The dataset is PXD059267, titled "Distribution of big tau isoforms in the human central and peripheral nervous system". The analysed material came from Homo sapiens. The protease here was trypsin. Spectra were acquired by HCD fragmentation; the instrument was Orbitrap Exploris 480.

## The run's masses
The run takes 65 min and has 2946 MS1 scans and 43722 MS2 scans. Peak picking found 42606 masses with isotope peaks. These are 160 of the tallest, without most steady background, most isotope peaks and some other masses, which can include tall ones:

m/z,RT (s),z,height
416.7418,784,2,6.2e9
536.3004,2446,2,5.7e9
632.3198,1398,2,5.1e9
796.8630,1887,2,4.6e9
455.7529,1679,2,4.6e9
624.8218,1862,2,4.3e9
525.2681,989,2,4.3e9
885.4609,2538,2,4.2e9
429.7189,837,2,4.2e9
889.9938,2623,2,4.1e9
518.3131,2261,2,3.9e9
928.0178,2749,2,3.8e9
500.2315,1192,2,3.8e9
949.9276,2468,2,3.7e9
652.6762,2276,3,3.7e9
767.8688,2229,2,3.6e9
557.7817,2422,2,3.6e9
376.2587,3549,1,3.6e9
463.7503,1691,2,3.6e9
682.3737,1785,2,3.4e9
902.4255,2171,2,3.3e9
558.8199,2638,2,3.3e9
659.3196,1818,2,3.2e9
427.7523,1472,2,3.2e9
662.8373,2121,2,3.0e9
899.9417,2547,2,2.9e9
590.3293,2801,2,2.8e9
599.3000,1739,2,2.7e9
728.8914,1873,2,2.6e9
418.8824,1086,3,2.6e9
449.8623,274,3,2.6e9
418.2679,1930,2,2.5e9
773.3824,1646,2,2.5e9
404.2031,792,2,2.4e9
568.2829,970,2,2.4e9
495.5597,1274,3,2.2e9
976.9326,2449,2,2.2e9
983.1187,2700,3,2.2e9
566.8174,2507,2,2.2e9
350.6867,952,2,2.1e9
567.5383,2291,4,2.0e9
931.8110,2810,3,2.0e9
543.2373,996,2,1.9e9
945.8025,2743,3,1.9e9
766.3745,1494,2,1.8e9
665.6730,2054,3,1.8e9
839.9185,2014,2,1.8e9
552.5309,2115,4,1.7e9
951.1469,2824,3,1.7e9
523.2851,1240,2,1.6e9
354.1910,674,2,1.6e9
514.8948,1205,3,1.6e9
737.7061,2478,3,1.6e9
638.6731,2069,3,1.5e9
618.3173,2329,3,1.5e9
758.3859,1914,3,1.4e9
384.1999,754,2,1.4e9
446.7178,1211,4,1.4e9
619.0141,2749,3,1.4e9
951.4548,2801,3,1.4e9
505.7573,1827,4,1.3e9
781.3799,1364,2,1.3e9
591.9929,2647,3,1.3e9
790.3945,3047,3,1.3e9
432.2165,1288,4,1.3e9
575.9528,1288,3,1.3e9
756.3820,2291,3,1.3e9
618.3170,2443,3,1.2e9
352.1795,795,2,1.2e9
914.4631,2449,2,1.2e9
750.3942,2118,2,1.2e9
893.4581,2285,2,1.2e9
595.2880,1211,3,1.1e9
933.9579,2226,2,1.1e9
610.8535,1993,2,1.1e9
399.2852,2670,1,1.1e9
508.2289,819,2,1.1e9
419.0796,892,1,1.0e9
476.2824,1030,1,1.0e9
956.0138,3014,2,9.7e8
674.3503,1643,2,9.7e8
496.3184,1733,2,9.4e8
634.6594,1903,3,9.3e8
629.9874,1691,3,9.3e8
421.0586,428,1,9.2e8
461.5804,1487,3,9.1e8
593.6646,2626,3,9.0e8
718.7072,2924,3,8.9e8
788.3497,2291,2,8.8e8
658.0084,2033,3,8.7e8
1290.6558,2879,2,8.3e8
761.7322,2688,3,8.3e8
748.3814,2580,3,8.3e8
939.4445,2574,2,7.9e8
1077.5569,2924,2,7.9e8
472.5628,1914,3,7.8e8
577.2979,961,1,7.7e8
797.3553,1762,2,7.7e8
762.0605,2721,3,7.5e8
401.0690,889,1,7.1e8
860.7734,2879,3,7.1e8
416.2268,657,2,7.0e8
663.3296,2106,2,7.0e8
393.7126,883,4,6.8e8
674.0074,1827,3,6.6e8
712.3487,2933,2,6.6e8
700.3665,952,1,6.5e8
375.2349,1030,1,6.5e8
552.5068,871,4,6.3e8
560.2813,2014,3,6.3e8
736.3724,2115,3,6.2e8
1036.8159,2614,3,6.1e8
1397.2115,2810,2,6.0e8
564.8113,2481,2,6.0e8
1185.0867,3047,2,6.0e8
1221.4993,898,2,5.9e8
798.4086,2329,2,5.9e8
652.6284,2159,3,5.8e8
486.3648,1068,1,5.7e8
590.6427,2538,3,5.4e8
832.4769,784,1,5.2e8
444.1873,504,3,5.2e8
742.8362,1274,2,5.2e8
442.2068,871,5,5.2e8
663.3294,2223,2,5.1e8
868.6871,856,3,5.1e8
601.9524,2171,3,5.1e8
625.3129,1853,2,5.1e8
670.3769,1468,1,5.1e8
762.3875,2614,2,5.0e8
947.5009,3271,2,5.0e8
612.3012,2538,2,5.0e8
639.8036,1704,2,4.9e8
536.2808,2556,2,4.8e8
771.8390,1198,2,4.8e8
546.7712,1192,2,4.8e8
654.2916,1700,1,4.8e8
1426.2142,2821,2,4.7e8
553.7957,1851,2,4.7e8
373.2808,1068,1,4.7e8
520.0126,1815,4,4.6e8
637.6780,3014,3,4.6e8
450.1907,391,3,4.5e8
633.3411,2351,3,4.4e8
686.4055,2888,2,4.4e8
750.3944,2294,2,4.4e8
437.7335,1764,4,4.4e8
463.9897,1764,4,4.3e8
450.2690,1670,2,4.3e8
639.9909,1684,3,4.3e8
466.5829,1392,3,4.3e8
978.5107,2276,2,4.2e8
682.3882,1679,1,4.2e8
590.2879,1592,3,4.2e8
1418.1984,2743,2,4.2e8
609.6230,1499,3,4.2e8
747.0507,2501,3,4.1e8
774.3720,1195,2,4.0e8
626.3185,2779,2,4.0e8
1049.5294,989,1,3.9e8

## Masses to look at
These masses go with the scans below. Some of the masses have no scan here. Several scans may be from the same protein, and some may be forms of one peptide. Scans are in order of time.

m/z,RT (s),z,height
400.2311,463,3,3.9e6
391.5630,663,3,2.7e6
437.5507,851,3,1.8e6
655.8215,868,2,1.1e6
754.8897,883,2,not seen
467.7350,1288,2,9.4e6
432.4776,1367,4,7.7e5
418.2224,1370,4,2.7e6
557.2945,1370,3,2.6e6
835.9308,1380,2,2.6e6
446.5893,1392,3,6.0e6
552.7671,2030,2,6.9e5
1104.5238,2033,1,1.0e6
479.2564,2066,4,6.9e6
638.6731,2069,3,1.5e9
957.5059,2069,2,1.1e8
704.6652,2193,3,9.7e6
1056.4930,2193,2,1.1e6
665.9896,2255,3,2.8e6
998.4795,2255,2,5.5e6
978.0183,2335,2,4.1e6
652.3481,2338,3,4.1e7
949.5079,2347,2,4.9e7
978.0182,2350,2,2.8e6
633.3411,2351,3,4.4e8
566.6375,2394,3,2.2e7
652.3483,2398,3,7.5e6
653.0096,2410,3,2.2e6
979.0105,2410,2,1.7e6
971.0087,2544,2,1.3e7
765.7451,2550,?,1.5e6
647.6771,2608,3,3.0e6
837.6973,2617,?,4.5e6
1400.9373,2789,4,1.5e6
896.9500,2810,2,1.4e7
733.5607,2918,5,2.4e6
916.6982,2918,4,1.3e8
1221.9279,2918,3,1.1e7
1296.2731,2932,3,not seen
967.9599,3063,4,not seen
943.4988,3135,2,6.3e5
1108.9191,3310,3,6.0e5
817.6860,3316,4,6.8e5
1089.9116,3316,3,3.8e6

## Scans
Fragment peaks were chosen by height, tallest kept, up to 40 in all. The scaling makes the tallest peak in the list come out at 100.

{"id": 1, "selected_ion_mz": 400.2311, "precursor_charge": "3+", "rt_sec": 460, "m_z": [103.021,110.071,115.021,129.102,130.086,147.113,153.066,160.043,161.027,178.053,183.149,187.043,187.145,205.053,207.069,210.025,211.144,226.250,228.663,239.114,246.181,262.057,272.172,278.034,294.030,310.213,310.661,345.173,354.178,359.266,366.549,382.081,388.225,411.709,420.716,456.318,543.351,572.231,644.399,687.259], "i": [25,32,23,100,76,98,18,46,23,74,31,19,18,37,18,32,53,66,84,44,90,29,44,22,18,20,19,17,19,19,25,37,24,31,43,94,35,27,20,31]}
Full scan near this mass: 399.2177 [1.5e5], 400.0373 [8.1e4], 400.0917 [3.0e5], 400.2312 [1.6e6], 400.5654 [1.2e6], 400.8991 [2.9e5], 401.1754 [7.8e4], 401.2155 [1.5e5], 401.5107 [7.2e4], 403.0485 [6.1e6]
What it could be:
#1 THKTSTSPIVK - very high
Peaks accounted for:
m/z 147.113: y1
m/z 246.181: y2
m/z 359.266: y3
m/z 456.318: y4
m/z 228.663: y4(2+)
m/z 543.351: y5
m/z 644.399: y6
m/z 366.549: y10(3+)
m/z 239.114: b2
m/z 420.716: b8(2+)
m/z 129.102: y1-H2O
m/z 130.086: y1-NH3
m/z 411.709: b8-H2O(2+)
m/z 183.149: internal PI-CO
m/z 211.144: internal PI
m/z 310.213: internal PIV
m/z 110.071: immonium H

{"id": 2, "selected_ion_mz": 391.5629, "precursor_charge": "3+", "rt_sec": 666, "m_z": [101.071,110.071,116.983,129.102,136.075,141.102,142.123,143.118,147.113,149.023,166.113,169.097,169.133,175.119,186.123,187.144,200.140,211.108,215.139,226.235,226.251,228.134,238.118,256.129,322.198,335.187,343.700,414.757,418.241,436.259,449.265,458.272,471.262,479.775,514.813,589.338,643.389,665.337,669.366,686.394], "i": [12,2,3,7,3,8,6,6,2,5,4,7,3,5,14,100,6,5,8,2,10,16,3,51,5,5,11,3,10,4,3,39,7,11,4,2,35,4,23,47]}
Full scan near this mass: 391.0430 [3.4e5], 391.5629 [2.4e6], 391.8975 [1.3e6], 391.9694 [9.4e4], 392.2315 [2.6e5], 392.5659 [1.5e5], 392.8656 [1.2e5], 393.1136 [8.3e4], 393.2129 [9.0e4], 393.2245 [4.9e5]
What it could be:
#1 TISK[+57.0215]TKGQPR - low
Source protein: Immunoglobulin heavy constant gamma 2 (IGHG2, P01859) (or a close relative), if the peptide is right
Peaks accounted for:
m/z 175.119: y1
m/z 686.394: y6
m/z 343.700: y6(2+)
m/z 436.259: y7(2+)
m/z 479.775: y8(2+)
m/z 215.139: b2
m/z 669.366: y6-NH3
m/z 335.187: y6-NH3(2+)
m/z 471.262: y8-NH3(2+)
m/z 187.144: a2
m/z 186.123: internal KG
m/z 101.071: immonium Q

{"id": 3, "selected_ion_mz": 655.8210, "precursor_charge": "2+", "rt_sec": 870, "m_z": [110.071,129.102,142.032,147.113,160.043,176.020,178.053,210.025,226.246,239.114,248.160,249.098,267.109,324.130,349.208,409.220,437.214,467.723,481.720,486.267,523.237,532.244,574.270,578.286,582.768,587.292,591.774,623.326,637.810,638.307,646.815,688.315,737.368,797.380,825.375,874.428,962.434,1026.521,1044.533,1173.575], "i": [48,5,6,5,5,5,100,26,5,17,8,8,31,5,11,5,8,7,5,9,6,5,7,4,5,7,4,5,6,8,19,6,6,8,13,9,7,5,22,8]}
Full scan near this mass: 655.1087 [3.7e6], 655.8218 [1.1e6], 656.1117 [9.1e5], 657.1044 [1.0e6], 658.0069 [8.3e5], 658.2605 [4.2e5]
What it could be:
#1 HEGLHNHHTTK - very high
Peaks accounted for:
m/z 147.113: y1
m/z 248.160: y2
m/z 349.208: y3
m/z 486.267: y4
m/z 623.326: y5
m/z 737.368: y6
m/z 874.428: y7
m/z 1044.533: y9
m/z 1173.575: y10
m/z 587.292: y10(2+)
m/z 267.109: b2
m/z 324.130: b3
m/z 437.214: b4
m/z 574.270: b5
m/z 688.315: b6
m/z 825.375: b7
m/z 962.434: b8
m/z 481.720: b8(2+)
m/z 532.244: b9(2+)
m/z 582.768: b10(2+)
m/z 129.102: y1-H2O
m/z 1026.521: y9-H2O
m/z 578.286: y10-H2O(2+)
m/z 249.098: b2-H2O
m/z 523.237: b9-H2O(2+)
m/z 239.114: a2
m/z 409.220: a4
m/z 797.380: a7
m/z 646.815: prec-H2O(2+)
m/z 110.071: immonium H

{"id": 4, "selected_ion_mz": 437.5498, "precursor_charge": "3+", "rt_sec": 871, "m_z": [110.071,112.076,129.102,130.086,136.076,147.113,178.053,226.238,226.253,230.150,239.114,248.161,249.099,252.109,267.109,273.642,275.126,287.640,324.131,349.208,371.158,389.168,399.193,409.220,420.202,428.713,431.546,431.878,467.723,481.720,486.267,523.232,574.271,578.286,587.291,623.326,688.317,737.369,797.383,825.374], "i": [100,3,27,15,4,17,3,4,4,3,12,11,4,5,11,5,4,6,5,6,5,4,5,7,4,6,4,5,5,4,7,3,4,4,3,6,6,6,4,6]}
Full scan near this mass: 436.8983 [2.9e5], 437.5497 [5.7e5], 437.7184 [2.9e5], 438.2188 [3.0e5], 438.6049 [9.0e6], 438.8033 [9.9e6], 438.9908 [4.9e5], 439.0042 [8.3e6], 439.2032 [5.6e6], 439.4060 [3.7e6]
The same neutral mass as scan 3, in a different charge state and at about the same time. Shared peaks include that scan's b8(2+), y1, y2, y3, y4, y5, y6 and y10(2+).
What it could be:
#1 HEGLHNHHTTK - very high
Peaks accounted for:
m/z 147.113: y1
m/z 248.161: y2
m/z 349.208: y3
m/z 486.267: y4
m/z 623.326: y5
m/z 737.369: y6
m/z 587.291: y10(2+)
m/z 267.109: b2
m/z 324.131: b3
m/z 574.271: b5
m/z 287.640: b5(2+)
m/z 688.317: b6
m/z 825.374: b7
m/z 481.720: b8(2+)
m/z 129.102: y1-H2O
m/z 130.086: y1-NH3
m/z 230.150: y2-H2O
m/z 428.713: y7-H2O(2+)
m/z 578.286: y10-H2O(2+)
m/z 249.099: b2-H2O
m/z 239.114: a2
m/z 797.383: a7
m/z 431.546: prec-H2O(3+)
m/z 431.878: prec-NH3(3+)
m/z 252.109: internal HN
m/z 275.126: internal HH
m/z 389.168: internal HNH
m/z 110.071: immonium H

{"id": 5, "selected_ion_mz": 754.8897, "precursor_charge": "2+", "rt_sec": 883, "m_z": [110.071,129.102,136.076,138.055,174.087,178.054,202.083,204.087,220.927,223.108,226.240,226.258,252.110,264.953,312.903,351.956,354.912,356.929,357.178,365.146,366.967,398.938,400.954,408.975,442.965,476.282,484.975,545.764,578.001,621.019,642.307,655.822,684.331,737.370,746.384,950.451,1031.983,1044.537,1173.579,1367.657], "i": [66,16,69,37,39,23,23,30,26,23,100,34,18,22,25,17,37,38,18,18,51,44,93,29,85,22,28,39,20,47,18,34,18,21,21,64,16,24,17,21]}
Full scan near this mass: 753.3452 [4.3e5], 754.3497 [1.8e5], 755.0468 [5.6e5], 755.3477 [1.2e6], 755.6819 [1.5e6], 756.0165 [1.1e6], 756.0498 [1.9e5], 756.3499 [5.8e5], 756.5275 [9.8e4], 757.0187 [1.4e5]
Relative to scan 3, the neutral mass is about 198.14 Da heavier. The peaks in common include that scan's y6, y9 and y10.
What it could be:
#1 VVHEGLHNHHTTK - high
Peaks accounted for:
m/z 737.370: y6
m/z 1044.537: y9
m/z 1173.579: y10
m/z 655.822: y11(2+)
m/z 129.102: y1-H2O
m/z 746.384: prec-NH3(2+)
m/z 110.071: immonium H

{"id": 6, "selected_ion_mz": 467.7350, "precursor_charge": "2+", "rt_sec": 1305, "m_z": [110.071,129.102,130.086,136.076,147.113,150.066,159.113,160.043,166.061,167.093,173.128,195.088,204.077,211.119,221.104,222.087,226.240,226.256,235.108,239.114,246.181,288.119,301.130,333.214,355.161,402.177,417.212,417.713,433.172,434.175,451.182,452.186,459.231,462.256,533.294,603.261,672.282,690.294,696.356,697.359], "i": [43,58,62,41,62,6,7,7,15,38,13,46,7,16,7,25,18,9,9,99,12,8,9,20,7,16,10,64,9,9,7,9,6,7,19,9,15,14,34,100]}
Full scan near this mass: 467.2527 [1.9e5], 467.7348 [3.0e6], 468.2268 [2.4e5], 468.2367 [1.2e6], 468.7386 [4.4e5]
What it could be:
#1 THYAESVK - very high
Peaks accounted for:
m/z 147.113: y1
m/z 246.181: y2
m/z 333.214: y3
m/z 462.256: y4
m/z 533.294: y5
m/z 696.356: y6
m/z 417.212: y7(2+)
m/z 239.114: b2
m/z 402.177: b3
m/z 129.102: y1-H2O
m/z 130.086: y1-NH3
m/z 221.104: b2-H2O
m/z 211.119: a2
m/z 235.108: internal YA
m/z 288.119: internal AES
m/z 301.130: internal HY
m/z 451.182: internal YAES
m/z 110.071: immonium H
m/z 136.076: immonium Y

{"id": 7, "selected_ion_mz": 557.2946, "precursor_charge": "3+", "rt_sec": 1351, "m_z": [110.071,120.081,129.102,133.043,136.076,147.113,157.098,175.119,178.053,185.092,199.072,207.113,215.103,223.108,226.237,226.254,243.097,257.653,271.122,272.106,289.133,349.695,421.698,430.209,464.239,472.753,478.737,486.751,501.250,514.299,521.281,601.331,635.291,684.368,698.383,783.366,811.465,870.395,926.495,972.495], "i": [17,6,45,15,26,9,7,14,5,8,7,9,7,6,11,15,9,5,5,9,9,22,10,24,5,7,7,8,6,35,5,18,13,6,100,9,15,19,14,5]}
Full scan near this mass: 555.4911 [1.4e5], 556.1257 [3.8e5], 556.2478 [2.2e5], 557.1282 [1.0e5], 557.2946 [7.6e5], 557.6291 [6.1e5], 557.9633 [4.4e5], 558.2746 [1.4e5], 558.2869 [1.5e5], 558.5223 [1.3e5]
What it could be:
#1 C[+57.0215]KVNNKDLPSPIER - very high
Peaks accounted for:
m/z 175.119: y1
m/z 514.299: y4
m/z 257.653: y4(2+)
m/z 601.331: y5
m/z 698.383: y6
m/z 349.695: y6(2+)
m/z 811.465: y7
m/z 926.495: y8
m/z 289.133: b2
m/z 430.209: b7(2+)
m/z 972.495: b8
m/z 486.751: b8(2+)
m/z 271.122: b2-H2O
m/z 272.106: b2-NH3
m/z 421.698: b7-NH3(2+)
m/z 133.043: a1
m/z 157.098: internal PS-CO
m/z 185.092: internal PS

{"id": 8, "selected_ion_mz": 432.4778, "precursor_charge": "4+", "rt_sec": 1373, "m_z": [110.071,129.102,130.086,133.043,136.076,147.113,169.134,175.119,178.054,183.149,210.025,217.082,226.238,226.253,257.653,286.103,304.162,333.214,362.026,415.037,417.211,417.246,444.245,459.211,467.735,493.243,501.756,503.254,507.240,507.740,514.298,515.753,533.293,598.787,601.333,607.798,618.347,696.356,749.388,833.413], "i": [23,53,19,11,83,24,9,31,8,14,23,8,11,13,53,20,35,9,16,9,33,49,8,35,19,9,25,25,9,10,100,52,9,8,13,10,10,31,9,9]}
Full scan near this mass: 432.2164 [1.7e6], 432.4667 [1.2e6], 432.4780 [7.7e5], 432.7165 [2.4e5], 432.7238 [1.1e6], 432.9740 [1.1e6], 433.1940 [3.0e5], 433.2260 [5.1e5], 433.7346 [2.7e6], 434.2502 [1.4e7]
What it could be:
#1 [+57.0215]-C[+57.0215]KVNNKDLPSPIER - very low
Peaks accounted for:
m/z 175.119: y1
m/z 304.162: y2
m/z 417.246: y3
m/z 514.298: y4
m/z 257.653: y4(2+)
m/z 601.333: y5
m/z 598.787: b10-NH3(2+)
m/z 133.043: immonium C(cam)

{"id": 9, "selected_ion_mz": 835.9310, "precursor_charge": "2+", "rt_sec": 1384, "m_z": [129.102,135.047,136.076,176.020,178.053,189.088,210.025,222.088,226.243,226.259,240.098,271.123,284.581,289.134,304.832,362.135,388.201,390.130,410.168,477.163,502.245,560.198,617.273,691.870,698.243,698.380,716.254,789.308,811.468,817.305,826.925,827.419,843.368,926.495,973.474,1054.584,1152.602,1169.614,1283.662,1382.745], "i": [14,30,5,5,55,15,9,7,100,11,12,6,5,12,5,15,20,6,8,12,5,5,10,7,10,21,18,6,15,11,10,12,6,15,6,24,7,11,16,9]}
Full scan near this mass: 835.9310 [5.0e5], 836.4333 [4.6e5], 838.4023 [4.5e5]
Compared with scan 7, the neutral mass is about 0.99 Da heavier. The peaks in common include that scan's b2, y6, y7 and y8. Moved by the same mass: scan 7's b8 to 973.474.
What it could be:
#1 C[+57.0215]KVNN[+0.9840]KDLPSPIER - very high
Peaks accounted for:
m/z 698.380: y6
m/z 811.468: y7
m/z 926.495: y8
m/z 1054.584: y9
m/z 1169.614: y10
m/z 1283.662: y11
m/z 1382.745: y12
m/z 691.870: y12(2+)
m/z 289.134: b2
m/z 388.201: b3
m/z 502.245: b4
m/z 617.273: b5
m/z 973.474: b8
m/z 1152.602: y10-NH3
m/z 271.123: b2-H2O
m/z 843.368: b7-NH3
m/z 826.925: prec-H2O(2+)
m/z 827.419: prec-NH3(2+)

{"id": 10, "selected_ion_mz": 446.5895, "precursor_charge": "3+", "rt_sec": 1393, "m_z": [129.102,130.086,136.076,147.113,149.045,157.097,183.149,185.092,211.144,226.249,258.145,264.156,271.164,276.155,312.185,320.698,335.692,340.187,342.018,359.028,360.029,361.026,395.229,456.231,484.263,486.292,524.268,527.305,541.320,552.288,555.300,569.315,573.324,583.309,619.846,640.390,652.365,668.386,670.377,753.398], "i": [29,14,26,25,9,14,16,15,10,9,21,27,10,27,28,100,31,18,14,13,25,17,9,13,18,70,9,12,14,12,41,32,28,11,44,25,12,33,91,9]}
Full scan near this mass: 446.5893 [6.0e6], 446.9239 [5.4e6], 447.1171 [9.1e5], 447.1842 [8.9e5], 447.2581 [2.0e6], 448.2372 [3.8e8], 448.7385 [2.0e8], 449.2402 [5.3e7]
What it could be:
#1 VNNRALPSPIEK - very high
Peaks accounted for:
m/z 147.113: y1
m/z 276.155: y2
m/z 486.292: y4
m/z 573.324: y5
m/z 670.377: y6
m/z 335.692: y6(2+)
m/z 619.846: y11(2+)
m/z 484.263: b4
m/z 555.300: b5
m/z 668.386: b6
m/z 129.102: y1-H2O
m/z 130.086: y1-NH3
m/z 258.145: y2-H2O
m/z 652.365: y6-H2O
m/z 527.305: a5
m/z 640.390: a6
m/z 157.097: internal PS-CO
m/z 183.149: internal LP-CO
m/z 185.092: internal PS
m/z 211.144: internal LP
m/z 340.187: internal PIE
m/z 395.229: internal LPSP
m/z 456.231: internal NNRA
m/z 524.268: internal PSPIE

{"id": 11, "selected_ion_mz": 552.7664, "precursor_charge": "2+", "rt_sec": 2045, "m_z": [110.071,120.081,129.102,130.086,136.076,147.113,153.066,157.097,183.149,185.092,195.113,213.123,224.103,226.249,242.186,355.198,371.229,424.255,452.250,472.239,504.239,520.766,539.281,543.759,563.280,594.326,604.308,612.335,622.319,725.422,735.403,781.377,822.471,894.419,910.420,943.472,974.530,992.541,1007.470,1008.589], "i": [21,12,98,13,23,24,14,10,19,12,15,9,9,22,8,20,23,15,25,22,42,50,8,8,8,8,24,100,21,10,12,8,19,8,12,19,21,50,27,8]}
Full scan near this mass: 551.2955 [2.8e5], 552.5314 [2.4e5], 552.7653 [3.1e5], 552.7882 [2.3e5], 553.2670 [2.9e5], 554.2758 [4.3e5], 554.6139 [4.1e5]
What it could be:
#1 PPEEEM[+15.9949]TKK - very high
Peaks accounted for:
m/z 147.113: y1
m/z 781.377: y6
m/z 910.420: y7
m/z 1007.470: y8
m/z 504.239: y8(2+)
m/z 195.113: b2
m/z 129.102: y1-H2O
m/z 130.086: y1-NH3
m/z 943.472: y8-CH4SO
m/z 472.239: y8-CH4SO(2+)
m/z 894.419: b8-CH4SO
m/z 520.766: prec-CH4SO(2+)
m/z 543.759: prec-H2O(2+)

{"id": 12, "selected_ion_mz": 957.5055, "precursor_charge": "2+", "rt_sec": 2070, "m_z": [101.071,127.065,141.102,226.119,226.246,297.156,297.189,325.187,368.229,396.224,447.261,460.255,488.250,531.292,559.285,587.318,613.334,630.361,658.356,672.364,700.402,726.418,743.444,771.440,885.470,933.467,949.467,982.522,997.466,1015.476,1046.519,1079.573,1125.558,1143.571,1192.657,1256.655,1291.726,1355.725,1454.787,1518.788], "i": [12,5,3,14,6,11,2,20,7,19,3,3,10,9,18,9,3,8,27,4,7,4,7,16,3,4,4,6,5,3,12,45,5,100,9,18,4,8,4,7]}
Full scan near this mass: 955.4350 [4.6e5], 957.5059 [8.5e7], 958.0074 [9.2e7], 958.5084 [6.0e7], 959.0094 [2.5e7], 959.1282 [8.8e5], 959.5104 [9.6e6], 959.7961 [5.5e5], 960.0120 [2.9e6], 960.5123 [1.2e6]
What it could be:
#1 APQVYVLPPPAEEM[+15.9949]TKK - high
Peaks accounted for:
m/z 949.467: y8
m/z 1046.519: y9
m/z 1143.571: y10
m/z 1256.655: y11
m/z 1355.725: y12
m/z 1518.788: y13
m/z 297.156: b3
m/z 396.224: b4
m/z 559.285: b5
m/z 658.356: b6
m/z 771.440: b7
m/z 885.470: y8-CH4SO
m/z 982.522: y9-CH4SO
m/z 1079.573: y10-CH4SO
m/z 1125.558: y10-H2O
m/z 1192.657: y11-CH4SO
m/z 1291.726: y12-CH4SO
m/z 1454.787: y13-CH4SO
m/z 141.102: a2
m/z 368.229: a4
m/z 531.292: a5
m/z 630.361: a6
m/z 743.444: a7
m/z 226.119: internal PQ
m/z 325.187: internal PQV
m/z 488.250: internal PQVY
m/z 587.318: internal PQVYV
m/z 700.402: internal PQVYVL
m/z 101.071: immonium Q

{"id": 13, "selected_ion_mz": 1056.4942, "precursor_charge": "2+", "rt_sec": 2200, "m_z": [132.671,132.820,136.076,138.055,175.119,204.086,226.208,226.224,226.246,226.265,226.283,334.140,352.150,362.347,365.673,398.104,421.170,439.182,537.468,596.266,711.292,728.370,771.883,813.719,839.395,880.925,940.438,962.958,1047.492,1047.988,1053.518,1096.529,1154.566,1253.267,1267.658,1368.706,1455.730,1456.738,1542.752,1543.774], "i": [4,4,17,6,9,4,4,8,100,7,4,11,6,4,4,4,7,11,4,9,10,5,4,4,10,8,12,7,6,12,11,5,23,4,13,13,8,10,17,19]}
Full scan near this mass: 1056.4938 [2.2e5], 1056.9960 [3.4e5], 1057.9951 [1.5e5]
What it could be:
#1 STYSMSSTLTLTKDEYER - very high
Peaks accounted for:
m/z 175.119: y1
m/z 596.266: y4
m/z 711.292: y5
m/z 839.395: y6
m/z 940.438: y7
m/z 1053.518: y8
m/z 1154.566: y9
m/z 1267.658: y10
m/z 1368.706: y11
m/z 1455.730: y12
m/z 728.370: y12(2+)
m/z 1542.752: y13
m/z 771.883: y13(2+)
m/z 880.925: y15(2+)
m/z 352.150: b3
m/z 439.182: b4
m/z 334.140: b3-H2O
m/z 421.170: b4-H2O
m/z 1047.492: prec-H2O(2+)
m/z 1047.988: prec-NH3(2+)
m/z 136.076: immonium Y
m/z 1456.738: y12 M+1

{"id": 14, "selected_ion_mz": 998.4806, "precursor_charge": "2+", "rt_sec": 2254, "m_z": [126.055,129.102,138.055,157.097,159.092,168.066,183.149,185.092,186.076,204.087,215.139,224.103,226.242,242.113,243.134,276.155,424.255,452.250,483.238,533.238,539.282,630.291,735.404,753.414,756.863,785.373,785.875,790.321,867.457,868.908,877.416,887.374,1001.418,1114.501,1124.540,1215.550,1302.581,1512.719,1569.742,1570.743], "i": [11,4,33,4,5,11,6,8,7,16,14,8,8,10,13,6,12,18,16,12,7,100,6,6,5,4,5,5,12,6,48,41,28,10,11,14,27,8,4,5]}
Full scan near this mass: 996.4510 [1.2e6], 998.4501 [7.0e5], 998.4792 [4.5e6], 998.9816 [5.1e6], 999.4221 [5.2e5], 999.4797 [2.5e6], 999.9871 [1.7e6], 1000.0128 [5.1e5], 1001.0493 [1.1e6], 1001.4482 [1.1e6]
What it could be:
#1 LEPSGPISTINPC[+57.0215]PPC[+57.0215]KE - very high
Peaks accounted for:
m/z 276.155: y2
m/z 533.238: y4
m/z 630.291: y5
m/z 790.321: y6
m/z 887.374: y7
m/z 1001.418: y8
m/z 1114.501: y9
m/z 1215.550: y10
m/z 1302.581: y11
m/z 1512.719: y13
m/z 756.863: y13(2+)
m/z 1569.742: y14
m/z 785.373: y14(2+)
m/z 877.416: y16(2+)
m/z 243.134: b2
m/z 868.908: y16-NH3(2+)
m/z 215.139: a2
m/z 157.097: internal PS-CO
m/z 185.092: internal PS
m/z 224.103: internal PSG-H2O
m/z 242.113: internal PSG
m/z 452.250: internal PSGPI
m/z 483.238: internal PPC[+57.0215]K
m/z 539.282: internal PSGPIS
m/z 785.875: y14(2+) M+1
m/z 1570.743: y14 M+1

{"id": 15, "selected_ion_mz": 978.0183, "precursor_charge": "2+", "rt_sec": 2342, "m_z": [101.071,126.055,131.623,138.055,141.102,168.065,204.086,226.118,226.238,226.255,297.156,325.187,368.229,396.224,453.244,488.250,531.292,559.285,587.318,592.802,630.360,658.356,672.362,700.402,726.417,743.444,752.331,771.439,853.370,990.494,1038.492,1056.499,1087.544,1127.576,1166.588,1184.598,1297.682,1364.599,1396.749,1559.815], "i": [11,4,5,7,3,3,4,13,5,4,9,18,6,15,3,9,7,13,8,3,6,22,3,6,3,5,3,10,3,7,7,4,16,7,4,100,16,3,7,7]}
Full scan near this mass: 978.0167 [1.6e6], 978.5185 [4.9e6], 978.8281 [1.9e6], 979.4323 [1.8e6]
What it could be:
#1 APQVYVLPPPAEEM[+57.0215]TKK - very low
#2 APQVYVLPPPAEEMTK[+57.0215]K - very low
#3 APQVYVLPPPAE[+57.0215]EMTKK - very low
#4 APQVYVLPPPAEE[+57.0215]MTKK - very low
Peaks accounted for under the best match:
m/z 990.494: y8
m/z 1087.544: y9
m/z 1184.598: y10
m/z 592.802: y10(2+)
m/z 1297.682: y11
m/z 1396.749: y12
m/z 1559.815: y13
m/z 297.156: b3
m/z 396.224: b4
m/z 559.285: b5
m/z 658.356: b6
m/z 771.439: b7
m/z 1166.588: y10-H2O
m/z 141.102: a2
m/z 368.229: a4
m/z 531.292: a5
m/z 630.360: a6
m/z 743.444: a7
m/z 226.118: internal PQ
m/z 325.187: internal PQV
m/z 488.250: internal PQVY
m/z 587.318: internal PQVYV
m/z 700.402: internal PQVYVL
m/z 101.071: immonium Q

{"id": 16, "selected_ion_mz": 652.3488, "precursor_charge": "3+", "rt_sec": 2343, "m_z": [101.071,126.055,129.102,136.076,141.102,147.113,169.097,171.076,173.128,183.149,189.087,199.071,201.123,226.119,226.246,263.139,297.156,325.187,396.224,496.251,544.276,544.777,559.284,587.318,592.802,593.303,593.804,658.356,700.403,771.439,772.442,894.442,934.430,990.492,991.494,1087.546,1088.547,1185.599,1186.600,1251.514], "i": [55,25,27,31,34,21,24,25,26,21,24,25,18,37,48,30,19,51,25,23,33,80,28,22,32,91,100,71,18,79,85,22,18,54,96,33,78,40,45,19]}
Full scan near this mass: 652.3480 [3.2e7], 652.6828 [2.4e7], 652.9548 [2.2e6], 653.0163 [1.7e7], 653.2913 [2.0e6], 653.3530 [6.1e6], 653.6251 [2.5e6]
What it could be:
#1 APQVYVLPPPAEEM[+57.0215]TKK - very low
#2 APQVYVLPPPAEEMTK[+57.0215]K - very low
#3 APQVYVLPPPAE[+57.0215]EMTKK - very low
#4 APQVYVLPPPAEE[+57.0215]MTKK - very low
Peaks accounted for under the best match:
m/z 147.113: y1
m/z 990.492: y8
m/z 1087.546: y9
m/z 544.276: y9(2+)
m/z 592.802: y10(2+)
m/z 169.097: b2
m/z 297.156: b3
m/z 396.224: b4
m/z 559.284: b5
m/z 658.356: b6
m/z 771.439: b7
m/z 129.102: y1-H2O
m/z 141.102: a2
m/z 325.187: internal PQV
m/z 587.318: internal PQVYV
m/z 700.403: internal PQVYVL
m/z 101.071: immonium Q
m/z 136.076: immonium Y

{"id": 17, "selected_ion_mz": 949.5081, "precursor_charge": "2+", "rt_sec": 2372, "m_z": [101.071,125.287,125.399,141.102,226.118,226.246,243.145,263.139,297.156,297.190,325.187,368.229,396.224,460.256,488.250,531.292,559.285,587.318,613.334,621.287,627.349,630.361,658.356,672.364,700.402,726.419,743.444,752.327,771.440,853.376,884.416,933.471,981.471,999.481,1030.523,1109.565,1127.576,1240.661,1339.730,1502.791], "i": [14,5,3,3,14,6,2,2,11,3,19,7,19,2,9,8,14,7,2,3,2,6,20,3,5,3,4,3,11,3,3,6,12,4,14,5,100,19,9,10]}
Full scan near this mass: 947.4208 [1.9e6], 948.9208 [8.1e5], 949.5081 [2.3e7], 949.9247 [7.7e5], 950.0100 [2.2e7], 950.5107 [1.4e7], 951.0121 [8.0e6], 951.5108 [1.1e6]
Against scan 12, this peptide measures about 15.99 Da lighter. Recurring here: that scan's b3, b4, b5, b6 and b7. Shifted by that mass: scan 12's y8 to 933.471, y9 to 1030.523, y10 to 1127.576, y11 to 1240.661, y12 to 1339.730.
What it could be:
#1 APQVYVLPPPAEEMTKK - high
Peaks accounted for:
m/z 933.471: y8
m/z 1030.523: y9
m/z 1127.576: y10
m/z 1240.661: y11
m/z 1339.730: y12
m/z 1502.791: y13
m/z 297.156: b3
m/z 396.224: b4
m/z 559.285: b5
m/z 658.356: b6
m/z 771.440: b7
m/z 1109.565: y10-H2O
m/z 141.102: a2
m/z 368.229: a4
m/z 531.292: a5
m/z 630.361: a6
m/z 743.444: a7
m/z 226.118: internal PQ
m/z 263.139: internal VY
m/z 325.187: internal PQV
m/z 488.250: internal PQVY
m/z 587.318: internal PQVYV
m/z 621.287: internal PPPAEE
m/z 700.402: internal PQVYVL
m/z 101.071: immonium Q

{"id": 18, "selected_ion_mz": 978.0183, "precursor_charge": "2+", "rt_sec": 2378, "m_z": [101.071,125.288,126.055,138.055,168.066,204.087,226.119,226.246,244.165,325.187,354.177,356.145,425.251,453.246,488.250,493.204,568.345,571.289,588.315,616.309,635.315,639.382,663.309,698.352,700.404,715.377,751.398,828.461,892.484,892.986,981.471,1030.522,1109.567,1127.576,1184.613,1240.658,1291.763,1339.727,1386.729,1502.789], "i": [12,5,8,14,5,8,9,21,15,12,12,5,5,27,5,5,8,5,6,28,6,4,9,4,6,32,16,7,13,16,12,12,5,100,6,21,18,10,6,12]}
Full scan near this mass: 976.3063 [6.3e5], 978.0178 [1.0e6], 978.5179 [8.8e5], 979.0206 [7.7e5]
What it could be:
#1 [+57.0215]-APQVYVLPPPAEEMTKK - very low
Peaks accounted for:
m/z 1030.522: y9
m/z 1127.576: y10
m/z 1240.658: y11
m/z 1339.727: y12
m/z 1502.789: y13
m/z 226.119: b2
m/z 354.177: b3
m/z 453.246: b4
m/z 616.309: b5
m/z 715.377: b6
m/z 828.461: b7
m/z 1109.567: y10-H2O
m/z 698.352: b6-NH3
m/z 101.071: a1
m/z 425.251: a4
m/z 588.315: a5
m/z 325.187: internal PQV
m/z 488.250: internal PQVY
m/z 700.404: internal PQVYVL

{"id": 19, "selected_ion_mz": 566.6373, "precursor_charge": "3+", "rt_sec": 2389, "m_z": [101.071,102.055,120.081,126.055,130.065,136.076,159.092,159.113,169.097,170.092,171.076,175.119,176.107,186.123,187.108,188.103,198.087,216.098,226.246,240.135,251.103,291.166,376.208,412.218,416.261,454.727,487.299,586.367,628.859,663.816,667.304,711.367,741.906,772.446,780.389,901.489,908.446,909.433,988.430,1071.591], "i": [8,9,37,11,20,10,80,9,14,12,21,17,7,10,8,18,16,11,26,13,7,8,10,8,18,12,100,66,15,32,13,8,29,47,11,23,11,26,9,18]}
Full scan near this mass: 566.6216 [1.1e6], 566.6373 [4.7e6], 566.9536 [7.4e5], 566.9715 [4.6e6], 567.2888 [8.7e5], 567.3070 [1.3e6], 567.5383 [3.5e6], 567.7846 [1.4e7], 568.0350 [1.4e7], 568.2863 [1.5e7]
What it could be:
#1 KESYSALMRELELK isolated at M+1 - low
Source protein: Plectin (PLEC, Q15149), if the peptide is right
Peaks accounted for:
m/z 901.489: y7-NH3
m/z 711.367: y12-H2O(2+)
m/z 240.135: b2-H2O
m/z 102.055: immonium E
m/z 136.076: immonium Y

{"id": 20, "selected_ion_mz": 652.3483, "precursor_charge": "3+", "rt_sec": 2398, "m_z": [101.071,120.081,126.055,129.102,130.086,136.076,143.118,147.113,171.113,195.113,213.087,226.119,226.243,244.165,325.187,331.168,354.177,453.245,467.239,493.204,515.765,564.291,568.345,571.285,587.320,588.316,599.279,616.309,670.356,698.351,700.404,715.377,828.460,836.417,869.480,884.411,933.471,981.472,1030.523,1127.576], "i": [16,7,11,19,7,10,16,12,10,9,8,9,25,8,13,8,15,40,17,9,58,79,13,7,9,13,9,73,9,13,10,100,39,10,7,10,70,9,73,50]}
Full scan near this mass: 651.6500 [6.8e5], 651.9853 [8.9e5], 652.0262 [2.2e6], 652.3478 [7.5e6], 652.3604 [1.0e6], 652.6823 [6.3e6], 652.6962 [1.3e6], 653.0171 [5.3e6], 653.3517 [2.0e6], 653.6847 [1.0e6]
Relative to scan 17, the neutral mass is about 57.02 Da heavier. Recurring here: that scan's y8, y9 and y10. Shifted by that mass: that scan's b3 to 354.177, b4 to 453.245, b5 to 616.309, b6 to 715.377, b7 to 828.460.
What it could be:
#1 [+57.0215]-APQVYVLPPPAEEMTKK - moderate
Peaks accounted for:
m/z 147.113: y1
m/z 836.417: y7
m/z 933.471: y8
m/z 467.239: y8(2+)
m/z 1030.523: y9
m/z 515.765: y9(2+)
m/z 1127.576: y10
m/z 564.291: y10(2+)
m/z 226.119: b2
m/z 354.177: b3
m/z 453.245: b4
m/z 616.309: b5
m/z 715.377: b6
m/z 828.460: b7
m/z 129.102: y1-H2O
m/z 130.086: y1-NH3
m/z 599.279: b5-NH3
m/z 698.351: b6-NH3
m/z 101.071: a1
m/z 588.316: a5
m/z 195.113: internal PP
m/z 325.187: internal PQV
m/z 587.320: internal PQVYV
m/z 700.404: internal PQVYVL
m/z 136.076: immonium Y

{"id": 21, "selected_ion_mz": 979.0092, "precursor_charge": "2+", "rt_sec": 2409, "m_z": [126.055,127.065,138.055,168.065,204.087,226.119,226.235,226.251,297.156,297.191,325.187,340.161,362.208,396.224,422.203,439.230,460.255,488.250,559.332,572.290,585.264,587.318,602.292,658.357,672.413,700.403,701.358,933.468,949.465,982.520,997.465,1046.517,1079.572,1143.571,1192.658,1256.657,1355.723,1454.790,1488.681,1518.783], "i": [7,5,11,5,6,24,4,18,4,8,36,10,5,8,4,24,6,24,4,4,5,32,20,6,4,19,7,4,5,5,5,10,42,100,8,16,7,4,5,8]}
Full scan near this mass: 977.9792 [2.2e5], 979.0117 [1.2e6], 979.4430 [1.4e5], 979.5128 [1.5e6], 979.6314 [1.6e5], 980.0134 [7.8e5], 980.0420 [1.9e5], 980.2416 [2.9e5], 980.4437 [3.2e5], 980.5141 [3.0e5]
What it could be:
#1 [+43.0058]-APQVYVLPPPAEEM[+15.9949]TKK - very low
Peaks accounted for:
m/z 949.465: y8
m/z 1046.517: y9
m/z 1143.571: y10
m/z 572.290: y10(2+)
m/z 1256.657: y11
m/z 1355.723: y12
m/z 1518.783: y13
m/z 340.161: b3
m/z 439.230: b4
m/z 602.292: b5
m/z 701.358: b6
m/z 982.520: y9-CH4SO
m/z 1079.572: y10-CH4SO
m/z 1192.658: y11-CH4SO
m/z 1454.790: y13-CH4SO
m/z 422.203: b4-NH3
m/z 585.264: b5-NH3
m/z 226.119: internal PQ
m/z 325.187: internal PQV
m/z 362.208: internal VYV
m/z 488.250: internal PQVY
m/z 587.318: internal PQVYV
m/z 700.403: internal PQVYVL

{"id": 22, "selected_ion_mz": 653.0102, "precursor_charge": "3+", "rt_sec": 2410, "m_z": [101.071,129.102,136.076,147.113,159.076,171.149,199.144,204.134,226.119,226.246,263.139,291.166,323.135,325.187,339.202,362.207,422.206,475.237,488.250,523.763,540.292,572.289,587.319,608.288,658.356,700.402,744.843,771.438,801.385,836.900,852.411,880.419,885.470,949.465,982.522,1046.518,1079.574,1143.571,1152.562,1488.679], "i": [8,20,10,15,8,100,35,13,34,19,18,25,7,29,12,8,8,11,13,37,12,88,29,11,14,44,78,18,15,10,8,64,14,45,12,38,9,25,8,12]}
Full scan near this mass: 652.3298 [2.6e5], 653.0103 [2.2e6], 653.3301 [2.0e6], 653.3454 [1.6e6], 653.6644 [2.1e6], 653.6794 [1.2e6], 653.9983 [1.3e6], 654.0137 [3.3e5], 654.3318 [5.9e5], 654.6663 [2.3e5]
What it could be:
#1 [+43.0058]-APQVYVLPPPAEEM[+15.9949]TKK - very low
Peaks accounted for:
m/z 147.113: y1
m/z 852.411: y7
m/z 949.465: y8
m/z 475.237: y8(2+)
m/z 1046.518: y9
m/z 523.763: y9(2+)
m/z 1143.571: y10
m/z 572.289: y10(2+)
m/z 129.102: y1-H2O
m/z 885.470: y8-CH4SO
m/z 982.522: y9-CH4SO
m/z 1079.574: y10-CH4SO
m/z 540.292: y10-CH4SO(2+)
m/z 323.135: b3-NH3
m/z 422.206: b4-NH3
m/z 325.187: internal PQV
m/z 362.207: internal VYV
m/z 488.250: internal PQVY
m/z 587.319: internal PQVYV
m/z 700.402: internal PQVYVL
m/z 101.071: immonium Q
m/z 136.076: immonium Y

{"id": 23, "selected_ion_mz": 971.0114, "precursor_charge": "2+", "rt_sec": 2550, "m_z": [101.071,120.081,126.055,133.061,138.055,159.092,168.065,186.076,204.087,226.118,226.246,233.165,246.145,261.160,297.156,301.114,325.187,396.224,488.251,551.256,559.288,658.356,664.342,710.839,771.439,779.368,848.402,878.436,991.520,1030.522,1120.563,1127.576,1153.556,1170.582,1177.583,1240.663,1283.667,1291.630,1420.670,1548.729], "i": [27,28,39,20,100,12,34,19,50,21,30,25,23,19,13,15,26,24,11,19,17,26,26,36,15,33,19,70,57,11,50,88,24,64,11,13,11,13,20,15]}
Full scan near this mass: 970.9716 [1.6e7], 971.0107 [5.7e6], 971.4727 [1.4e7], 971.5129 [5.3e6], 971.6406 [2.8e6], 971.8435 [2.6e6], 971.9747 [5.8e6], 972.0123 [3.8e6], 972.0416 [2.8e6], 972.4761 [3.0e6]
What it could be: unassigned

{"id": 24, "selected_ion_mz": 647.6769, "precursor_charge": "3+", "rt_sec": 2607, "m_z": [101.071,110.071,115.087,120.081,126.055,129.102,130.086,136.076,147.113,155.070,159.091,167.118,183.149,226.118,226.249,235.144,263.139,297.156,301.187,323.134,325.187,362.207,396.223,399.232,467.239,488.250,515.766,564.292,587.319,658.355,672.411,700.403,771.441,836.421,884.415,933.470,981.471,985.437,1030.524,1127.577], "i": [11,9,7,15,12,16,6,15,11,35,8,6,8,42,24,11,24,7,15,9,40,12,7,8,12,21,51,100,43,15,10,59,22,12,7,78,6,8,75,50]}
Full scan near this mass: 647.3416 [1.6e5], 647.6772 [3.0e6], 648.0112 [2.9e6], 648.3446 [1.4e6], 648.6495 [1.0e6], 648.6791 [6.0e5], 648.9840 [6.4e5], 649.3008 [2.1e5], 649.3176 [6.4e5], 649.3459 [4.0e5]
What it could be: no confident match

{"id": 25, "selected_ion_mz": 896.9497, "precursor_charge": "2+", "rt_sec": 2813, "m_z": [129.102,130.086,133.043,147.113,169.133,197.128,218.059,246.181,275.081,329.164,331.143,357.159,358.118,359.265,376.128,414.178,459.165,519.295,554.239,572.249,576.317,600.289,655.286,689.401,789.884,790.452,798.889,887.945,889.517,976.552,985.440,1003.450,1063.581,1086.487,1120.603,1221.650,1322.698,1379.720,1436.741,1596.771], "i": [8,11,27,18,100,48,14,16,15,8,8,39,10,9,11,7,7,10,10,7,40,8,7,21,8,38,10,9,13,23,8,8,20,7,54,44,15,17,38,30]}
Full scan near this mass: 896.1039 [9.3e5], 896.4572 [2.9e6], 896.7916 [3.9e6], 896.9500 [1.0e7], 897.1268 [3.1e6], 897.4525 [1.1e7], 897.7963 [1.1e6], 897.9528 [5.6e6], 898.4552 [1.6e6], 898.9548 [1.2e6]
What it could be:
#1 PVC[+57.0215]GGTTGSSVTLGC[+57.0215]LVK - very high
Peaks accounted for:
m/z 147.113: y1
m/z 246.181: y2
m/z 359.265: y3
m/z 519.295: y4
m/z 576.317: y5
m/z 689.401: y6
m/z 790.452: y7
m/z 889.517: y8
m/z 976.552: y9
m/z 1063.581: y10
m/z 1120.603: y11
m/z 1221.650: y12
m/z 1322.698: y13
m/z 1379.720: y14
m/z 1436.741: y15
m/z 1596.771: y16
m/z 798.889: y16(2+)
m/z 197.128: b2
m/z 357.159: b3
m/z 414.178: b4
m/z 572.249: b6
m/z 1003.450: b11
m/z 129.102: y1-H2O
m/z 130.086: y1-NH3
m/z 789.884: y16-H2O(2+)
m/z 554.239: b6-H2O
m/z 655.286: b7-H2O
m/z 985.440: b11-H2O
m/z 1086.487: b12-H2O
m/z 169.133: a2
m/z 329.164: a3
m/z 887.945: prec-H2O(2+)
m/z 218.059: internal C[+57.0215]G
m/z 275.081: internal C[+57.0215]GG
m/z 331.143: internal LGC[+57.0215]
m/z 376.128: internal C[+57.0215]GGT
m/z 133.043: immonium C(cam)

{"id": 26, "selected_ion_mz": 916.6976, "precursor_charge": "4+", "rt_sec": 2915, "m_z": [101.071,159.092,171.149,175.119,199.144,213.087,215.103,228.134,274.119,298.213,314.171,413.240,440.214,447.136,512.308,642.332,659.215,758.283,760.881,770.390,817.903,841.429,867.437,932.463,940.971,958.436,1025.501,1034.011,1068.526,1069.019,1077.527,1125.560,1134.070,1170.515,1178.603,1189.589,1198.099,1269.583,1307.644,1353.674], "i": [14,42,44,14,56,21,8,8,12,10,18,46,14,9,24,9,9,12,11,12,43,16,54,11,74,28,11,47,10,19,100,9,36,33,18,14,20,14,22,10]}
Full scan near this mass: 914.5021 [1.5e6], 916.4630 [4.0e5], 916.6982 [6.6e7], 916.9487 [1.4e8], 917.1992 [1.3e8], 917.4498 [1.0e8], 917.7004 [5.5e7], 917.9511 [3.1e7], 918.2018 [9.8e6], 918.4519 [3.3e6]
What it could be:
#1 VVVDVSEDDPDVQISWFVNNVEVHTAQTQTHR - very high
Peaks accounted for:
m/z 175.119: y1
m/z 642.332: y5
m/z 770.390: y6
m/z 841.429: y7
m/z 1178.603: y10
m/z 1307.644: y11
m/z 760.881: y13(2+)
m/z 817.903: y14(2+)
m/z 867.437: y15(2+)
m/z 940.971: y16(2+)
m/z 1034.011: y17(2+)
m/z 1077.527: y18(2+)
m/z 1134.070: y19(2+)
m/z 1198.099: y20(2+)
m/z 1353.674: y23(2+)
m/z 199.144: b2
m/z 298.213: b3
m/z 413.240: b4
m/z 512.308: b5
m/z 958.436: b9
m/z 1170.515: b11
m/z 1269.583: b12
m/z 932.463: y16-NH3(2+)
m/z 1025.501: y17-NH3(2+)
m/z 1068.526: y18-H2O(2+)
m/z 1069.019: y18-NH3(2+)
m/z 1125.560: y19-NH3(2+)
m/z 1189.589: y20-NH3(2+)
m/z 171.149: a2
m/z 213.087: internal DP
m/z 215.103: internal VD
m/z 228.134: internal VQ
m/z 274.119: internal SW
m/z 314.171: internal VVD
m/z 440.214: internal PDVQ
m/z 447.136: internal SEDD
m/z 101.071: immonium Q
m/z 159.092: immonium W

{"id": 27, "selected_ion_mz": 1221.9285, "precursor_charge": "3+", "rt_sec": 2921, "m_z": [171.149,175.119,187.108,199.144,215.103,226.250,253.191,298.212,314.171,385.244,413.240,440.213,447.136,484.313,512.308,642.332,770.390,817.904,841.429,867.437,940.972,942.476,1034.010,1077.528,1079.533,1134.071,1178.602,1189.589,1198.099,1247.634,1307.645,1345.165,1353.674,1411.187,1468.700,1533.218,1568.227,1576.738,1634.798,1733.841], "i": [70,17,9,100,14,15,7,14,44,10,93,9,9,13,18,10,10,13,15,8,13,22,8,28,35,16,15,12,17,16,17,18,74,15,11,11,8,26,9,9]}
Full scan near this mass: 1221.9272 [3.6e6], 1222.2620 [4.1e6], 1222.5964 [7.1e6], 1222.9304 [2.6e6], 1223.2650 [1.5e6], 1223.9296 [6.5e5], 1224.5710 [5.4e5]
The same neutral mass as scan 26, at another charge and at about the same time. Recurring here: that scan's y14(2+), y15(2+), y16(2+), y17(2+), y18(2+), y19(2+), y20(2+) and y23(2+).
What it could be:
#1 VVVDVSEDDPDVQISWFVNNVEVHTAQTQTHR - very high
Peaks accounted for:
m/z 175.119: y1
m/z 642.332: y5
m/z 770.390: y6
m/z 841.429: y7
m/z 942.476: y8
m/z 1079.533: y9
m/z 1178.602: y10
m/z 1307.645: y11
m/z 1634.798: y14
m/z 817.904: y14(2+)
m/z 867.437: y15(2+)
m/z 940.972: y16(2+)
m/z 1034.010: y17(2+)
m/z 1077.528: y18(2+)
m/z 1134.071: y19(2+)
m/z 1198.099: y20(2+)
m/z 1247.634: y21(2+)
m/z 1353.674: y23(2+)
m/z 1411.187: y24(2+)
m/z 1468.700: y25(2+)
m/z 1533.218: y26(2+)
m/z 1576.738: y27(2+)
m/z 199.144: b2
m/z 298.212: b3
m/z 413.240: b4
m/z 512.308: b5
m/z 1189.589: y20-NH3(2+)
m/z 1345.165: y23-NH3(2+)
m/z 1568.227: y27-NH3(2+)
m/z 171.149: a2
m/z 385.244: a4
m/z 484.313: a5
m/z 187.108: internal VS
m/z 215.103: internal VD
m/z 314.171: internal VVD
m/z 440.213: internal PDVQ
m/z 447.136: internal SEDD

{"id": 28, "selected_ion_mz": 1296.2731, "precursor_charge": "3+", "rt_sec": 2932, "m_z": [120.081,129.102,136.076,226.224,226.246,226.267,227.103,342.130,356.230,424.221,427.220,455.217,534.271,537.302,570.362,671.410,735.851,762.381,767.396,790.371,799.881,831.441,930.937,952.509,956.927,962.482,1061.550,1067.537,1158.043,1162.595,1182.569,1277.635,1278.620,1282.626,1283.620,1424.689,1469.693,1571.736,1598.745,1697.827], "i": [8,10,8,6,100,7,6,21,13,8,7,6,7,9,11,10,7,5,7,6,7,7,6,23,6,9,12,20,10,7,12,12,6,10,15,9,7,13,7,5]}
What it could be:
#1 KQVTLTC[+57.0215]MVTDFM[+15.9949]PEDIYVEWTNN[+0.9840]GKTELNYK isolated at M+2 - high
Peaks accounted for:
m/z 424.221: y3
m/z 537.302: y4
m/z 767.396: y6
m/z 952.509: y8
m/z 1067.537: y9
m/z 534.271: y9(2+)
m/z 1282.626: y11
m/z 356.230: b3
m/z 570.362: b5
m/z 671.410: b6
m/z 831.441: b7
m/z 962.482: b8
m/z 1061.550: b9
m/z 1162.595: b10
m/z 1277.635: b11
m/z 1424.689: b12
m/z 1571.736: b13
m/z 956.927: b16(2+)
m/z 129.102: y1-H2O
m/z 790.371: y13-H2O(2+)
m/z 120.081: b2-H2O(2+)
m/z 227.103: internal PE
m/z 342.130: internal PED
m/z 455.217: internal PEDI
m/z 136.076: immonium Y
m/z 1283.620: y11 M+1

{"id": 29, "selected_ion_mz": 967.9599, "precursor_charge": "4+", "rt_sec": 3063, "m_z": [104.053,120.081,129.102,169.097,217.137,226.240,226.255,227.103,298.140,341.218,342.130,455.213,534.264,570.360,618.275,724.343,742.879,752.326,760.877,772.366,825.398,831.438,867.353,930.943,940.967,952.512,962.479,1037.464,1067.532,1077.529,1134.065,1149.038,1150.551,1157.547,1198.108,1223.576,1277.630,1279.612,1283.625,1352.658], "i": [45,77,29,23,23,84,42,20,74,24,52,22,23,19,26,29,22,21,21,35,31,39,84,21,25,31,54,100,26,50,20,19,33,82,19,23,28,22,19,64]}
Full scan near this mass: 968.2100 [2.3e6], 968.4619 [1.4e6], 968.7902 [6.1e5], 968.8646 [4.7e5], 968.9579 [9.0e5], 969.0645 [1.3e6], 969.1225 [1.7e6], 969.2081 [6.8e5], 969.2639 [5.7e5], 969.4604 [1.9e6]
What it could be:
#1 KQVTLTC[+57.0215]MVTDFMPEDIYVEWTNN[+0.9840]GKTELNYK - low
Peaks accounted for:
m/z 952.512: y8
m/z 1067.532: y9
m/z 534.264: y9(2+)
m/z 1157.547: y19(2+)
m/z 570.360: b5
m/z 831.438: b7
m/z 962.479: b8
m/z 1277.630: b11
m/z 129.102: y1-H2O
m/z 1149.038: y19-NH3(2+)
m/z 120.081: b2-H2O(2+)
m/z 342.130: internal PED
m/z 455.213: internal PEDI
m/z 618.275: internal PEDIY
m/z 104.053: immonium M

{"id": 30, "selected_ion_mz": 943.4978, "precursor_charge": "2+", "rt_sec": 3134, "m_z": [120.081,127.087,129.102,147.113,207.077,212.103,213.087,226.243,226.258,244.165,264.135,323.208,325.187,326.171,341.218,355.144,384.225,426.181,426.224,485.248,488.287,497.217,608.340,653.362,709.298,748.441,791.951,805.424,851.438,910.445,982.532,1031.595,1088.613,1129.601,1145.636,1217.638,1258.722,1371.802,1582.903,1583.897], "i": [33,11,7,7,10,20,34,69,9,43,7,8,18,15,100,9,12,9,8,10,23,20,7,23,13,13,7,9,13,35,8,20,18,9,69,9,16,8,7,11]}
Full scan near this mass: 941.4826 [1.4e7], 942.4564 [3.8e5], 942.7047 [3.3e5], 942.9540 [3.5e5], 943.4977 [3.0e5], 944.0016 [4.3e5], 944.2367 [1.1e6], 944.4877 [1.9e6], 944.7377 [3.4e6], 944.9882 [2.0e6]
What it could be:
#1 C[+57.0215]AAPDLLGGPSVFIFPPK - very high
Peaks accounted for:
m/z 147.113: y1
m/z 244.165: y2
m/z 341.218: y3
m/z 488.287: y4
m/z 748.441: y6
m/z 1031.595: y9
m/z 1088.613: y10
m/z 1145.636: y11
m/z 1258.722: y12
m/z 1371.802: y13
m/z 1583.897: y15
m/z 129.102: y1-H2O
m/z 323.208: y3-H2O
m/z 212.103: internal GGP
m/z 213.087: internal PD
m/z 325.187: internal LGGP
m/z 326.171: internal PDL
m/z 120.081: immonium F

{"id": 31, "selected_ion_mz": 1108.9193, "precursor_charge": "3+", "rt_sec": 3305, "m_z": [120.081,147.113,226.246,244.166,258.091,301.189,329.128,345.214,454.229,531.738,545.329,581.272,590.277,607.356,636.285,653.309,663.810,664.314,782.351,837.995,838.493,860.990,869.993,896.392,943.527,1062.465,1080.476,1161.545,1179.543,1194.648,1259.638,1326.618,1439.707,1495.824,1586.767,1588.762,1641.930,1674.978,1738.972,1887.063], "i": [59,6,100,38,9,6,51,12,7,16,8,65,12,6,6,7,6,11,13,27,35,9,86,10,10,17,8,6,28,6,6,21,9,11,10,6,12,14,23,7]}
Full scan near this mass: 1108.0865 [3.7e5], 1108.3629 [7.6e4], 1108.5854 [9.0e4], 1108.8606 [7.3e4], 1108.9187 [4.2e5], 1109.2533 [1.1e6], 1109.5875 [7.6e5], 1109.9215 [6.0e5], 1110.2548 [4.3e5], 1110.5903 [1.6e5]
What it could be:
#1 C[+57.0215]PAPNLEGGPSVFIFPPNIK[+57.0215]DVLM[+15.9949]ISLTPK - very low
#2 C[+57.0215]PAPNLEGGPSVFIFPPNIKD[+57.0215]VLM[+15.9949]ISLTPK - very low
#3 C[+57.0215]PAPNLEGGPSVFIFPP[+15.9949]NIK[+57.0215]DVLMISLTPK - very low
Peaks accounted for under the best match:
m/z 147.113: y1
m/z 244.166: y2
m/z 345.214: y3
m/z 545.329: y5
m/z 1641.930: y14
m/z 1738.972: y15
m/z 869.993: y15(2+)
m/z 943.527: y16(2+)
m/z 258.091: b2
m/z 329.128: b3
m/z 653.309: b6
m/z 782.351: b7
m/z 896.392: b9
m/z 1080.476: b11
m/z 1179.543: b12
m/z 1326.618: b13
m/z 1439.707: b14
m/z 1586.767: b15
m/z 1674.978: y15-CH4SO
m/z 837.995: y15-CH4SO(2+)
m/z 860.990: y15-H2O(2+)
m/z 636.285: b6-NH3
m/z 1062.465: b11-H2O
m/z 1161.545: b12-H2O
m/z 454.229: internal PNLE
m/z 607.356: internal PPNIK[+57.0215]
m/z 120.081: immonium F
m/z 838.493: y15-CH4SO(2+) M+1

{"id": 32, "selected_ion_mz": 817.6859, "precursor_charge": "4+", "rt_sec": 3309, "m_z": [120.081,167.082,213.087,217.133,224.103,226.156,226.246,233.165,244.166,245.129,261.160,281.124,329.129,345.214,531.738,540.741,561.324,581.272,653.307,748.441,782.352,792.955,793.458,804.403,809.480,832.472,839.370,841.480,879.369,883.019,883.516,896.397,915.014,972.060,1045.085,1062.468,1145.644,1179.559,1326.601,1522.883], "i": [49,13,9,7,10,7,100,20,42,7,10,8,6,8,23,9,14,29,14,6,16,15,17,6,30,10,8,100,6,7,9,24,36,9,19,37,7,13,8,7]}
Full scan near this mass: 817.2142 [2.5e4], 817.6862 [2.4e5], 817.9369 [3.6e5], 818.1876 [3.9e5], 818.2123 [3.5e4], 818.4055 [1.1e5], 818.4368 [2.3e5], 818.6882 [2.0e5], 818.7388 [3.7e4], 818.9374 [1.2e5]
What it could be:
#1 C[+57.0215]PAPNLEGGPSVFIFPPNIKDVLM[+15.9949]ISLTPK - high
Peaks accounted for:
m/z 244.166: y2
m/z 345.214: y3
m/z 792.955: y14(2+)
m/z 841.480: y15(2+)
m/z 561.324: y15(3+)
m/z 915.014: y16(2+)
m/z 1045.085: y18(2+)
m/z 329.129: b3
m/z 653.307: b6
m/z 782.352: b7
m/z 839.370: b8
m/z 896.397: b9
m/z 1179.559: b12
m/z 1326.601: b13
m/z 226.156: y2-H2O
m/z 809.480: y15-CH4SO(2+)
m/z 832.472: y15-H2O(2+)
m/z 883.019: y16-CH4SO(2+)
m/z 879.369: b9-NH3
m/z 1062.468: b11-H2O
m/z 217.133: internal FP-CO
m/z 233.165: internal FI-CO
m/z 245.129: internal FP
m/z 261.160: internal FI
m/z 120.081: immonium F
m/z 793.458: y14(2+) M+1
m/z 883.516: y16-CH4SO(2+) M+1

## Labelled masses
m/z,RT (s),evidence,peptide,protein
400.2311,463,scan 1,THKTSTSPIVK,-
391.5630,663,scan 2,TISK[+57.0215]TKGQPR (only a guess),"IGHG2 (or a close relative), if the peptide is right"
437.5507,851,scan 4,HEGLHNHHTTK,-
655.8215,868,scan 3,HEGLHNHHTTK,-
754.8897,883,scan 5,VVHEGLHNHHTTK,-
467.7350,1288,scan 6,THYAESVK,-
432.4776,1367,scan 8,[+57.0215]-C[+57.0215]KVNNKDLPSPIER (only a guess),-
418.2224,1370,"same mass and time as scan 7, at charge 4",C[+57.0215]KVNNKDLPSPIER,-
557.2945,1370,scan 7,C[+57.0215]KVNNKDLPSPIER,-
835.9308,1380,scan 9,C[+57.0215]KVNN[+0.9840]KDLPSPIER,-
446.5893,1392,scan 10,VNNRALPSPIEK,-
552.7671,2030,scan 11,PPEEEM[+15.9949]TKK,-
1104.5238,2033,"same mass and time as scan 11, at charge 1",PPEEEM[+15.9949]TKK,-
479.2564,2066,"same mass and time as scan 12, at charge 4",APQVYVLPPPAEEM[+15.9949]TKK,-
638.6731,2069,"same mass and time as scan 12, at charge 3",APQVYVLPPPAEEM[+15.9949]TKK,-
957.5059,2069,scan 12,APQVYVLPPPAEEM[+15.9949]TKK,-
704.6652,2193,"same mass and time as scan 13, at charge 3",STYSMSSTLTLTKDEYER,-
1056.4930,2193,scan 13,STYSMSSTLTLTKDEYER,-
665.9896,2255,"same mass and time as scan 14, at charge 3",LEPSGPISTINPC[+57.0215]PPC[+57.0215]KE,-
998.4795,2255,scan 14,LEPSGPISTINPC[+57.0215]PPC[+57.0215]KE,-
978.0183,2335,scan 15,APQVYVLPPPAEEM[+57.0215]TKK (only a guess),-
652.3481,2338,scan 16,APQVYVLPPPAEEM[+57.0215]TKK (only a guess),-
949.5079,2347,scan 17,APQVYVLPPPAEEMTKK,-
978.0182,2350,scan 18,[+57.0215]-APQVYVLPPPAEEMTKK (only a guess),-
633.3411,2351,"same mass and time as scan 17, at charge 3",APQVYVLPPPAEEMTKK,-
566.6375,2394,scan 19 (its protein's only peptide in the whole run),KESYSALMRELELK isolated at M+1 (only a guess),"PLEC, if the peptide is right (rests on one peptide)"
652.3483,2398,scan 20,[+57.0215]-APQVYVLPPPAEEMTKK (uncertain),-
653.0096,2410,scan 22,[+43.0058]-APQVYVLPPPAEEM[+15.9949]TKK (only a guess),-
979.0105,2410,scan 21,[+43.0058]-APQVYVLPPPAEEM[+15.9949]TKK (only a guess),-
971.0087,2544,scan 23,no label,-
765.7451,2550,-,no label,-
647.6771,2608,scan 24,no label,-
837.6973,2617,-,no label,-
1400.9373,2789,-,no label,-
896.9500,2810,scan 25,PVC[+57.0215]GGTTGSSVTLGC[+57.0215]LVK,-
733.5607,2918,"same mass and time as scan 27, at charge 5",VVVDVSEDDPDVQISWFVNNVEVHTAQTQTHR,-
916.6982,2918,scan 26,VVVDVSEDDPDVQISWFVNNVEVHTAQTQTHR,-
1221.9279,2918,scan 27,VVVDVSEDDPDVQISWFVNNVEVHTAQTQTHR,-
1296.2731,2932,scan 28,KQVTLTC[+57.0215]MVTDFM[+15.9949]PEDIYVEWTNN[+0.9840]GKTELNYK isolated at M+2,-
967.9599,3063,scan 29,KQVTLTC[+57.0215]MVTDFMPEDIYVEWTNN[+0.9840]GKTELNYK (uncertain),-
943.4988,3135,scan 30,C[+57.0215]AAPDLLGGPSVFIFPPK,-
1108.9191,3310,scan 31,C[+57.0215]PAPNLEGGPSVFIFPPNIK[+57.0215]DVLM[+15.9949]ISLTPK (only a guess),-
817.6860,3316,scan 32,C[+57.0215]PAPNLEGGPSVFIFPPNIKDVLM[+15.9949]ISLTPK,-
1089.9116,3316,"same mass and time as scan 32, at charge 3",C[+57.0215]PAPNLEGGPSVFIFPPNIKDVLM[+15.9949]ISLTPK,-